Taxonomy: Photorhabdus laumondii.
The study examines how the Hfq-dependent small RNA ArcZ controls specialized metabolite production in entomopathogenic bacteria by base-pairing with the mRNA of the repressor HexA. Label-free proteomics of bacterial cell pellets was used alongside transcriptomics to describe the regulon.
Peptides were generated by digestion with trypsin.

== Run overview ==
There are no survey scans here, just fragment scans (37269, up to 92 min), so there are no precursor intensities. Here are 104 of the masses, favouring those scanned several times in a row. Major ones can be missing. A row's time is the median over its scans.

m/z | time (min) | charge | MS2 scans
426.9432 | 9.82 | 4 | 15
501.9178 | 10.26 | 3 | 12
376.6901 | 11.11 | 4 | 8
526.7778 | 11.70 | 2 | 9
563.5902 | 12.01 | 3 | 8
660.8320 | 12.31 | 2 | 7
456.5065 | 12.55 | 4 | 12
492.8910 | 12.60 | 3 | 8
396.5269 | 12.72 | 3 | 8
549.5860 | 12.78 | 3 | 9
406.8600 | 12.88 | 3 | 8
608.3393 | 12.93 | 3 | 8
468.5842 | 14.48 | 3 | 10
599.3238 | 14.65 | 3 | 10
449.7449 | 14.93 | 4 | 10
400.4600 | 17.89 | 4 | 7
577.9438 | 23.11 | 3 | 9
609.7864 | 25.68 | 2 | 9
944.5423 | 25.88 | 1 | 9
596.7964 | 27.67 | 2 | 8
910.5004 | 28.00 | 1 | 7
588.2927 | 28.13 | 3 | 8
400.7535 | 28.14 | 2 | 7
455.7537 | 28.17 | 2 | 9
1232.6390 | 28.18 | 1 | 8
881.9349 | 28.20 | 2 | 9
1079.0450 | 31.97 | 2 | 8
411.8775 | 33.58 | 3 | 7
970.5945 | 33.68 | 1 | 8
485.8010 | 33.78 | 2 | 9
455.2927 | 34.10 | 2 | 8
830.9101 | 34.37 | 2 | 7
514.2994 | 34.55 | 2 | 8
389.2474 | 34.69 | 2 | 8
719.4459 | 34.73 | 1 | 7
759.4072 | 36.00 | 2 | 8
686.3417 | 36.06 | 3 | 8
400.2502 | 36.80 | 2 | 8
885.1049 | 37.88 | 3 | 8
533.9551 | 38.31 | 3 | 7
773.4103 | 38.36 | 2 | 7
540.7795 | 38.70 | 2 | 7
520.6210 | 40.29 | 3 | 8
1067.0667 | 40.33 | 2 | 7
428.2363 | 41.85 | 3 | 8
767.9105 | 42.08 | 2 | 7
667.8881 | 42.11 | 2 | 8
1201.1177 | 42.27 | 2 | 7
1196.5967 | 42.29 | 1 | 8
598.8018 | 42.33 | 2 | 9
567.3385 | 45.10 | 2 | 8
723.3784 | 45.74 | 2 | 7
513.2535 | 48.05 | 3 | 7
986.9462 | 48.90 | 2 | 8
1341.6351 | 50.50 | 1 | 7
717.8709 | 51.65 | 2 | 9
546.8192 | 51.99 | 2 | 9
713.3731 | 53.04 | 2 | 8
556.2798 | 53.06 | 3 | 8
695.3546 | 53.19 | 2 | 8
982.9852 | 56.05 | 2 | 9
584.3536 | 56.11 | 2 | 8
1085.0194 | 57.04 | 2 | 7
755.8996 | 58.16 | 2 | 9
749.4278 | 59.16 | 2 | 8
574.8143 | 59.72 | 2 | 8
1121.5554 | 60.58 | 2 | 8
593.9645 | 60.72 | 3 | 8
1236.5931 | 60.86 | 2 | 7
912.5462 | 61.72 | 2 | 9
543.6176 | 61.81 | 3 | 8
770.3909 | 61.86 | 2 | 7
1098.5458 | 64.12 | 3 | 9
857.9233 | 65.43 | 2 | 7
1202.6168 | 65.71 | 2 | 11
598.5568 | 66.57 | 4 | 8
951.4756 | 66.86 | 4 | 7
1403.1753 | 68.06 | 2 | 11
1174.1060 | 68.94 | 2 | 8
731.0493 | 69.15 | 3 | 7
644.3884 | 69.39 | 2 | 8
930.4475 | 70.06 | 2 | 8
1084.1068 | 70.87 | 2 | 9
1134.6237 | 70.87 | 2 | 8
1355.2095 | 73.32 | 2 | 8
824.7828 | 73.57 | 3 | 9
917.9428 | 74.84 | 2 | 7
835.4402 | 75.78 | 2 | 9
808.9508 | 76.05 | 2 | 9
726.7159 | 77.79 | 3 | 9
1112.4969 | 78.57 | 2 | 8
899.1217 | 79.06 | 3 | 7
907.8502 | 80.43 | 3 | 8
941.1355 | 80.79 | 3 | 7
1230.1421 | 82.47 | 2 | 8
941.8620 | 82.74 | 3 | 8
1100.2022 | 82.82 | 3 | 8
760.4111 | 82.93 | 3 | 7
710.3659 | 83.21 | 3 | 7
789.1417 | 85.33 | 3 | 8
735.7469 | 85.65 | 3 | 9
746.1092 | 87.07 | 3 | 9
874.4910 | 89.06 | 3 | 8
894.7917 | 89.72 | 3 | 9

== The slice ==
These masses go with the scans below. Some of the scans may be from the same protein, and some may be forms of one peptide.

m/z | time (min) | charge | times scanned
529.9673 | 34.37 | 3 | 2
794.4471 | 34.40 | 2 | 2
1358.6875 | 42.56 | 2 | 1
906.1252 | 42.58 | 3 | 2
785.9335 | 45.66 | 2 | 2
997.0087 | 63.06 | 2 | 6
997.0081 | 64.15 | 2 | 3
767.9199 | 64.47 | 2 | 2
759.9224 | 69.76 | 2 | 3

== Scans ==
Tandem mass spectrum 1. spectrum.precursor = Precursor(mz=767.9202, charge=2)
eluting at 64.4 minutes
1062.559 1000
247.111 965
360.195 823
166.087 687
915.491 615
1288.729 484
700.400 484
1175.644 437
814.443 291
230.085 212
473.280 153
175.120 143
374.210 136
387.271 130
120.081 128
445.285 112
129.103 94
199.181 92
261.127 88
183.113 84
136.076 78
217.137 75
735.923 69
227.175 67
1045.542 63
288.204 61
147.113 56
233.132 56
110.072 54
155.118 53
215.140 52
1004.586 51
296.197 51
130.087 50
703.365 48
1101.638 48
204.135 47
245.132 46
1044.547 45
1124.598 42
Assigned peaks: 120.081 (imm(F)) | 175.120 (y1) | 183.113 (b2-CH4SO) | 199.181 (internal LL-CO) | 227.175 (internal LL) | 233.132 (internal M[Oxidation]L-CO) | 247.111 (b2) | 261.127 (internal M[Oxidation]L) | 288.204 (y2) | 296.197 (b3-CH4SO) | 360.195 (b3) | 374.210 (internal M[Oxidation]LL) | 387.271 (y3) | 445.285 (a4) | 473.280 (b4) | 700.400 (y6) | 735.923 (p-CH4SO^2) | 814.443 (y7) | 915.491 (y8) | 1044.547 (y9-H2O) | 1045.542 (y9-NH3) | 1062.559 (y9) | 1175.644 (y10) | 1288.729 (y11)
Candidates:
1. VM[Oxidation]LLFTNPTDVLR (prob. 99%)

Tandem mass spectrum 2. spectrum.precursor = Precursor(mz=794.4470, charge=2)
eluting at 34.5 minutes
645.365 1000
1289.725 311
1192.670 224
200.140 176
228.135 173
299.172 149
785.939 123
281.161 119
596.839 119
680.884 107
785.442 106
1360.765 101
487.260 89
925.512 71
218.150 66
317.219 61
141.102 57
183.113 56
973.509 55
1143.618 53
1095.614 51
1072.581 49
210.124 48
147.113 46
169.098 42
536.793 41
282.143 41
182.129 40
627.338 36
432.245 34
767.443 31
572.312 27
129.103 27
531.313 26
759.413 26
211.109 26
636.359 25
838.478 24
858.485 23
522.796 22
Assigned peaks: 129.103 (y1-H2O) | 141.102 (internal AP-CO) | 147.113 (y1) | 169.098 (internal AP) | 200.140 (a2) | 210.124 (b2-H2O) | 211.109 (b2-NH3) | 218.150 (y2) | 228.135 (b2) | 281.161 (b3-H2O) | 282.143 (b3-NH3) | 299.172 (b3) | 317.219 (y3) | 432.245 (y4) | 531.313 (y5) | 596.839 (y12^2) | 627.338 (b13-H2O^2) | 645.365 (y13^2) | 680.884 (y14^2) | 767.443 (y7) | 785.442 (p-H2O^2) | 785.939 (p-NH3^2) | 838.478 (y8) | 925.512 (y9) | 1095.614 (y11) | 1192.670 (y12) | 1289.725 (y13) | 1360.765 (y14)
Candidates:
1. QVAPPGLSAHVVDVAK (prob. 99%)

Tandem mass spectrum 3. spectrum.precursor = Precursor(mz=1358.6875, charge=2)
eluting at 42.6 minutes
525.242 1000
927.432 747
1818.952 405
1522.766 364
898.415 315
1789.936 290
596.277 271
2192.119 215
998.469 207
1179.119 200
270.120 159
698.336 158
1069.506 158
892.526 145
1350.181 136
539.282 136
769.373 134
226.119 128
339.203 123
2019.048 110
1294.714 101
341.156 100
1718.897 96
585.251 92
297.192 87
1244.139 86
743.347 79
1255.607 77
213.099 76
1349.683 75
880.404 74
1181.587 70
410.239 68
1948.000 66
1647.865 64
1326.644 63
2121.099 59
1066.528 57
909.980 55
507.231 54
Assigned peaks: 213.099 (y2) | 226.119 (internal PQ) | 270.120 (y3) | 297.192 (internal PAK) | 339.203 (internal PQI) | 341.156 (y4) | 410.239 (internal PQIA) | 507.231 (y6-H2O) | 525.242 (y6) | 539.282 (internal PQIAE) | 585.251 (b5) | 596.277 (y7) | 698.336 (b6) | 743.347 (y8) | 769.373 (b7) | 880.404 (b8-H2O) | 898.415 (b8) | 909.980 (y20^2) | 927.432 (y10) | 998.469 (y11) | 1069.506 (y12) | 1179.119 (y25^2) | 1255.607 (y14) | 1326.644 (y15) | 1349.683 (p-H2O^2) | 1350.181 (p-NH3^2) | 1522.766 (y17) | 1647.865 (b16) | 1718.897 (b17) | 1789.936 (b18) | 1818.952 (y20) | 1948.000 (y21) | 2121.099 (b21) | 2192.119 (b22)
Candidates:
1. TEEPQIAEPAKPVASVAAPSFAPSAGGH (prob. 99%)

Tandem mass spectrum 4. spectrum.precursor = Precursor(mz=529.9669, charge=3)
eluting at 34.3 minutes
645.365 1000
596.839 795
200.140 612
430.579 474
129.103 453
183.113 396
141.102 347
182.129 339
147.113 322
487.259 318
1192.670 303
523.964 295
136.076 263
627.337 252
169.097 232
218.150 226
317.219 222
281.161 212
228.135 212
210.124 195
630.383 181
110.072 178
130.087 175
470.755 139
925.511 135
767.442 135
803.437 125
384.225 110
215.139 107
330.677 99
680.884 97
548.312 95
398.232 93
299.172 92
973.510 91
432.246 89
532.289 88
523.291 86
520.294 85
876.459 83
Same neutral mass as scan 2, at another charge and at about the same time. The peaks in common include scan 2's y3, y4, y7, y9, y12, y12^2, y13^2 and y14^2.
Assigned peaks: 110.072 (imm(H)) | 129.103 (y1-H2O) | 130.087 (y1-NH3) | 141.102 (internal AP-CO) | 147.113 (y1) | 169.097 (internal AP) | 200.140 (a2) | 210.124 (b2-H2O) | 218.150 (y2) | 228.135 (b2) | 281.161 (b3-H2O) | 299.172 (b3) | 317.219 (y3) | 384.225 (y7^2) | 430.579 (y13^3) | 432.246 (y4) | 470.755 (b10-H2O^2) | 520.294 (b11-H2O^2) | 523.291 (internal PPGLSA) | 523.964 (p-H2O^3) | 532.289 (b6-H2O) | 548.312 (y11^2) | 596.839 (y12^2) | 627.337 (b13-H2O^2) | 630.383 (y6) | 645.365 (y13^2) | 680.884 (y14^2) | 767.442 (y7) | 803.437 (b9-H2O) | 925.511 (y9) | 1192.670 (y12)
Candidates:
1. QVAPPGLSAHVVDVAK (prob. 99%)

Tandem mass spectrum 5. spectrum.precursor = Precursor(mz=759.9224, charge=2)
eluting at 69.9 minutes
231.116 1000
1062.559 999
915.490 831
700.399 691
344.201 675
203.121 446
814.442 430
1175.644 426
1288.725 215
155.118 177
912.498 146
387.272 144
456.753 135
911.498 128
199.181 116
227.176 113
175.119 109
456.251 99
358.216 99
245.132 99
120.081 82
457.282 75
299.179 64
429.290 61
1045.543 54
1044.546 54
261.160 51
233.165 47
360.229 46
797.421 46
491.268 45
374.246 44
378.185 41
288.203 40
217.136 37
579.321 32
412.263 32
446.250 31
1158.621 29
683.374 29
Relative to scan 1, the neutral mass is about 16.00 Da lighter. Shared peaks include scan 1's y2, y3, y6, y7, y8, y9, y10 and y11. Shifted by that mass: that scan's b2 to 231.116, b3 to 344.201, b4 to 457.282.
Assigned peaks: 120.081 (imm(F)) | 175.119 (y1) | 199.181 (internal LL-CO) | 203.121 (a2) | 217.136 (internal ML-CO) | 227.176 (internal LL) | 231.116 (b2) | 233.165 (internal LF-CO) | 245.132 (internal ML) | 261.160 (internal LF) | 288.203 (y2) | 344.201 (b3) | 358.216 (internal MLL) | 374.246 (internal LLF) | 387.272 (y3) | 429.290 (a4) | 457.282 (b4) | 579.321 (y10-H2O^2) | 683.374 (y6-NH3) | 700.399 (y6) | 797.421 (y7-NH3) | 814.442 (y7) | 915.490 (y8) | 1044.546 (y9-H2O) | 1045.543 (y9-H2O+i) | 1062.559 (y9) | 1158.621 (y10-NH3) | 1175.644 (y10) | 1288.725 (y11)
Candidates:
1. VMLLFTNPTDVLR (prob. 99%)

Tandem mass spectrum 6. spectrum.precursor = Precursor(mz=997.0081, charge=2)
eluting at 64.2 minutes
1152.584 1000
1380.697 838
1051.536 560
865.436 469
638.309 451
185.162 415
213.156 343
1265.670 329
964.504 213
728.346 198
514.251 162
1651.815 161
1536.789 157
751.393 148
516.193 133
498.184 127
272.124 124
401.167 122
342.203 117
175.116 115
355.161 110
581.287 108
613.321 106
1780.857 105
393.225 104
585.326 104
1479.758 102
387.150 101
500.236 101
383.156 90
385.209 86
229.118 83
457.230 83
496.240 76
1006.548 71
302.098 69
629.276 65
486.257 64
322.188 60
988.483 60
Assigned peaks: 229.118 (internal VE) | 272.124 (internal DGV) | 302.098 (internal EDG) | 322.188 (y2) | 342.203 (b3) | 385.209 (internal GVDI) | 387.150 (internal DGVD) | 393.225 (y3) | 401.167 (internal VEDG) | 457.230 (b4) | 486.257 (a5) | 496.240 (b5-H2O) | 514.251 (b5) | 581.287 (y5) | 585.326 (a6) | 613.321 (b6) | 638.309 (y6) | 728.346 (b7) | 751.393 (y7) | 865.436 (y8) | 964.504 (y9) | 1051.536 (y10) | 1152.584 (y11) | 1265.670 (y12) | 1380.697 (y13) | 1479.758 (y14) | 1536.789 (y15) | 1651.815 (y16) | 1780.857 (y17)
Candidates:
1. LVEDGVDITSVNIGGMAFR (prob. 99%)

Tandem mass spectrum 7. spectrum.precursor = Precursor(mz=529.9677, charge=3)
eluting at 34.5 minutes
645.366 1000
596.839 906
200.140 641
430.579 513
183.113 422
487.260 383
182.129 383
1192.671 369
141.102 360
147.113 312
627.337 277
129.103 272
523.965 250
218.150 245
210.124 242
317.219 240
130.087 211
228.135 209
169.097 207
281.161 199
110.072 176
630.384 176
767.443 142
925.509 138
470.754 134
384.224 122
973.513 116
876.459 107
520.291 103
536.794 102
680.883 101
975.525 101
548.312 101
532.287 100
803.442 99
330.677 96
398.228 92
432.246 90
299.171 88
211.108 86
The same neutral mass as scan 2, in a different charge state and at about the same time. The peaks in common include that scan's y3, y4, y7, y9, y12, y12^2, y13^2 and y14^2.
Assigned peaks: 110.072 (imm(H)) | 129.103 (y1-H2O) | 130.087 (y1-NH3) | 141.102 (internal AP-CO) | 147.113 (y1) | 169.097 (internal AP) | 200.140 (a2) | 210.124 (b2-H2O) | 211.108 (b2-NH3) | 218.150 (y2) | 228.135 (b2) | 281.161 (b3-H2O) | 299.171 (b3) | 317.219 (y3) | 384.224 (y7^2) | 430.579 (y13^3) | 432.246 (y4) | 470.754 (b10-H2O^2) | 520.291 (b11-H2O^2) | 523.965 (p-H2O^3) | 532.287 (b6-H2O) | 548.312 (y11^2) | 596.839 (y12^2) | 627.337 (b13-H2O^2) | 630.384 (y6) | 645.366 (y13^2) | 680.883 (y14^2) | 767.443 (y7) | 803.442 (b9-H2O) | 925.509 (y9) | 1192.671 (y12)
Candidates:
1. QVAPPGLSAHVVDVAK (prob. 99%)

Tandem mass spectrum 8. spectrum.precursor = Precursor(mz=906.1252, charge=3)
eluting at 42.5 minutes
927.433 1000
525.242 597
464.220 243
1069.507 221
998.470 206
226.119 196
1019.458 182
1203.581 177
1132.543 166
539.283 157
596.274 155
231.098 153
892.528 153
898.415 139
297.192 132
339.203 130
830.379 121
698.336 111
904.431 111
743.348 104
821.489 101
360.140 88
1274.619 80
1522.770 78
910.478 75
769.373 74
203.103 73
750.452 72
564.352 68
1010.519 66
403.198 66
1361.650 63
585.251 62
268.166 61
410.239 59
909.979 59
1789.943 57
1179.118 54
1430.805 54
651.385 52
Same neutral mass as scan 3, in a different charge state and at about the same time. Shared peaks include scan 3's y7, y8, y10, y11, y12, y17, y20^2 and y25^2.
Assigned peaks: 203.103 (a2) | 226.119 (internal PQ) | 231.098 (b2) | 268.166 (internal PVA) | 297.192 (internal PAK) | 339.203 (internal PQI) | 360.140 (b3) | 403.198 (internal APSF) | 410.239 (internal PQIA) | 464.220 (y10^2) | 525.242 (y6) | 539.283 (internal PQIAE) | 564.352 (internal PAKPVA) | 585.251 (b5) | 596.274 (y7) | 698.336 (b6) | 743.348 (y8) | 769.373 (b7) | 830.379 (y9) | 898.415 (b8) | 909.979 (y20^2) | 910.478 (y20^2+i) | 927.433 (y10) | 998.470 (y11) | 1069.507 (y12) | 1179.118 (y25^2) | 1274.619 (b12-NH3) | 1522.770 (y17) | 1789.943 (b18)
Candidates:
1. TEEPQIAEPAKPVASVAAPSFAPSAGGH (prob. 99%)

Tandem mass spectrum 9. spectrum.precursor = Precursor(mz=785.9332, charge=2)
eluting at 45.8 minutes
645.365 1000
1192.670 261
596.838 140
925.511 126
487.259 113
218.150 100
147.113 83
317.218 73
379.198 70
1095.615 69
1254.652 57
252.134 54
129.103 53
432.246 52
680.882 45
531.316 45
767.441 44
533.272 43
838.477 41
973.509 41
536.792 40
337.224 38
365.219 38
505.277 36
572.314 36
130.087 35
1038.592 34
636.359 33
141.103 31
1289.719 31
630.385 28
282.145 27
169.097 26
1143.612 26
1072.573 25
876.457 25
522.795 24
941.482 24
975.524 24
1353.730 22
Relative to scan 4, this peptide measures about 17.03 Da lighter. Recurring here: that scan's y4, y6, y7, y9, y12, y12^2, y13^2 and y14^2. Moved by the same mass: that scan's b3 to 282.145.
Assigned peaks: 129.103 (y1-H2O) | 130.087 (y1-NH3) | 141.103 (internal AP-CO) | 147.113 (y1) | 169.097 (internal AP) | 218.150 (y2) | 252.134 (internal PPG) | 282.145 (b3) | 317.218 (y3) | 365.219 (internal VAPP) | 379.198 (b4) | 432.246 (y4) | 505.277 (a6) | 531.316 (y5) | 533.272 (b6) | 596.838 (y12^2) | 630.385 (y6) | 636.359 (y13-H2O^2) | 645.365 (y13^2) | 680.882 (y14^2) | 767.441 (y7) | 838.477 (y8) | 925.511 (y9) | 941.482 (b10) | 1038.592 (y10) | 1095.615 (y11) | 1192.670 (y12) | 1254.652 (b13) | 1289.719 (y13)
Candidates:
1. [Gln->pyro-Glu]-QVAPPGLSAHVVDVAK (prob. 99%)

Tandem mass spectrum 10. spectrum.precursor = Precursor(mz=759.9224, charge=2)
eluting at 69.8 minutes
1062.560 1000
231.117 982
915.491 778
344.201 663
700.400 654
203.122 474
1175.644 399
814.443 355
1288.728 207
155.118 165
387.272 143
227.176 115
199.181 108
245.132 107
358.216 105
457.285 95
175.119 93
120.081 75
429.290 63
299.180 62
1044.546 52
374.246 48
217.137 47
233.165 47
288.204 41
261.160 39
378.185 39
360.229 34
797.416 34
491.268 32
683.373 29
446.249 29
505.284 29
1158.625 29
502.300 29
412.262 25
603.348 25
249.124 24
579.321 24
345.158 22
The same precursor as scan 5 and at about the same time. Recurring here: that scan's y2, y3, y6, y7, y8, y9, y10 and y11.
Assigned peaks: 120.081 (imm(F)) | 175.119 (y1) | 199.181 (internal LL-CO) | 203.122 (a2) | 217.137 (internal ML-CO) | 227.176 (internal LL) | 231.117 (b2) | 233.165 (internal LF-CO) | 245.132 (internal ML) | 249.124 (internal FT) | 261.160 (internal LF) | 288.204 (y2) | 344.201 (b3) | 358.216 (internal MLL) | 374.246 (internal LLF) | 387.272 (y3) | 429.290 (a4) | 457.285 (b4) | 502.300 (y4) | 505.284 (internal MLLF) | 579.321 (y10-H2O^2) | 603.348 (y5) | 683.373 (y6-NH3) | 700.400 (y6) | 797.416 (y7-NH3) | 814.443 (y7) | 915.491 (y8) | 1044.546 (y9-H2O) | 1062.560 (y9) | 1158.625 (y10-NH3) | 1175.644 (y10) | 1288.728 (y11)
Candidates:
1. VMLLFTNPTDVLR (prob. 99%)

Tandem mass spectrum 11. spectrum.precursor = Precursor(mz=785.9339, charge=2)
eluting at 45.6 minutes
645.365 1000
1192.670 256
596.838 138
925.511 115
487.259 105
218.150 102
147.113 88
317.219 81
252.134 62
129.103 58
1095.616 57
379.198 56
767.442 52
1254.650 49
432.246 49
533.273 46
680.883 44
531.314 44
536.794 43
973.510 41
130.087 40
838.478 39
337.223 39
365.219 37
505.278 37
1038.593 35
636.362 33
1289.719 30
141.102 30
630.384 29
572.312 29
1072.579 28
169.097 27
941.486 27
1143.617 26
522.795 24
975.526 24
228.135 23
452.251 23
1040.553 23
The same precursor as scan 9 and at about the same time. The peaks in common include that scan's y9, y10, y11, y12, y12^2, y13, y13^2 and y14^2.
Assigned peaks: 129.103 (y1-H2O) | 130.087 (y1-NH3) | 141.102 (internal AP-CO) | 147.113 (y1) | 169.097 (internal AP) | 218.150 (y2) | 252.134 (internal PPG) | 317.219 (y3) | 365.219 (internal VAPP) | 379.198 (b4) | 432.246 (y4) | 452.251 (internal PPGLS) | 505.278 (a6) | 531.314 (y5) | 533.273 (b6) | 596.838 (y12^2) | 630.384 (y6) | 636.362 (y13-H2O^2) | 645.365 (y13^2) | 680.883 (y14^2) | 767.442 (y7) | 838.478 (y8) | 925.511 (y9) | 941.486 (b10) | 1038.593 (y10) | 1040.553 (b11) | 1095.616 (y11) | 1192.670 (y12) | 1254.650 (b13) | 1289.719 (y13)
Candidates:
1. [Gln->pyro-Glu]-QVAPPGLSAHVVDVAK (prob. 99%)

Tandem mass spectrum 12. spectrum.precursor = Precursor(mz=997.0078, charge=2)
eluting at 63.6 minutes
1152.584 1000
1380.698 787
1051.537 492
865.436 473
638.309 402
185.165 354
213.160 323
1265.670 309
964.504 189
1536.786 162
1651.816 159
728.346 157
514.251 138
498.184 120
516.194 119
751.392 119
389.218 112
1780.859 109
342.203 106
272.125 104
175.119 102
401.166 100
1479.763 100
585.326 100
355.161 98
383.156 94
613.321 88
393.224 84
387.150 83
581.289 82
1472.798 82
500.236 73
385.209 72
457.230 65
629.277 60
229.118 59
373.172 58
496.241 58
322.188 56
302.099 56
Same precursor as scan 6. The peaks in common include that scan's y10, y11, y12, y13, y14, y15, y16 and y17.
Assigned peaks: 175.119 (y1) | 185.165 (a2) | 213.160 (b2) | 229.118 (internal VE) | 272.125 (internal DGV) | 302.099 (internal EDG) | 322.188 (y2) | 342.203 (b3) | 385.209 (internal GVDI) | 387.150 (internal DGVD) | 393.224 (y3) | 401.166 (internal VEDG) | 457.230 (b4) | 496.241 (b5-H2O) | 514.251 (b5) | 581.289 (y5) | 585.326 (a6) | 613.321 (b6) | 638.309 (y6) | 728.346 (b7) | 751.392 (y7) | 865.436 (y8) | 964.504 (y9) | 1051.537 (y10) | 1152.584 (y11) | 1265.670 (y12) | 1380.698 (y13) | 1479.763 (y14) | 1536.786 (y15) | 1651.816 (y16) | 1780.859 (y17)
Candidates:
1. LVEDGVDITSVNIGGMAFR (prob. 99%)

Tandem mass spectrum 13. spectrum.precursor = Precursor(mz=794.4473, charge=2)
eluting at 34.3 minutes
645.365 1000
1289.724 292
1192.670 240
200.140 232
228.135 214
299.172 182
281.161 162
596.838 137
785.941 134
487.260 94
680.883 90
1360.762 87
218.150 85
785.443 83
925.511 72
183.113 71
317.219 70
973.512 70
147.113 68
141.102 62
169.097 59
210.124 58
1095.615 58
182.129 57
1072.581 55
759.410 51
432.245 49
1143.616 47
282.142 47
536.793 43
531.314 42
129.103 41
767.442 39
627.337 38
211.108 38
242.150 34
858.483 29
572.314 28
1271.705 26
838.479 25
The same precursor as scan 2 and at about the same time. The peaks in common include scan 2's y9, y11, y12, y12^2, y13, y13^2, y14 and y14^2.
Assigned peaks: 129.103 (y1-H2O) | 141.102 (internal AP-CO) | 147.113 (y1) | 169.097 (internal AP) | 200.140 (a2) | 210.124 (b2-H2O) | 211.108 (b2-NH3) | 218.150 (y2) | 228.135 (b2) | 281.161 (b3-H2O) | 282.142 (b3-NH3) | 299.172 (b3) | 317.219 (y3) | 432.245 (y4) | 531.314 (y5) | 596.838 (y12^2) | 627.337 (b13-H2O^2) | 645.365 (y13^2) | 680.883 (y14^2) | 767.442 (y7) | 785.443 (p-H2O^2) | 785.941 (p-NH3^2) | 838.479 (y8) | 925.511 (y9) | 1095.615 (y11) | 1192.670 (y12) | 1289.724 (y13) | 1360.762 (y14)
Candidates:
1. QVAPPGLSAHVVDVAK (prob. 99%)

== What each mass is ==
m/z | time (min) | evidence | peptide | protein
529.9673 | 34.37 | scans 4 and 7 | QVAPPGLSAHVVDVAK | manX
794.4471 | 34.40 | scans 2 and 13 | QVAPPGLSAHVVDVAK | manX
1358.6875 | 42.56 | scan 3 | TEEPQIAEPAKPVASVAAPSFAPSAGGH | manX
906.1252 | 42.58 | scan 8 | TEEPQIAEPAKPVASVAAPSFAPSAGGH | manX
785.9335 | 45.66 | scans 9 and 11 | [Gln->pyro-Glu]-QVAPPGLSAHVVDVAK | manX
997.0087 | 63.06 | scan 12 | LVEDGVDITSVNIGGMAFR | manX
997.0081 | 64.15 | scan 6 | LVEDGVDITSVNIGGMAFR | manX
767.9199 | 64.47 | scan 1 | VM[Oxidation]LLFTNPTDVLR | manX
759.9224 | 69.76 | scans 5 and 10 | VMLLFTNPTDVLR | manX

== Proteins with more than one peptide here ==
- Scans 1, 2, 3, 4, 5, 6, 7, 8, 9, 10, 11, 12 and 13: 4 peptides of PTS system mannose-specific EIIAB component (manX, Q7N3L8). These scans cover residues 131-158, 207-222 and 237-268 of its 327 residues.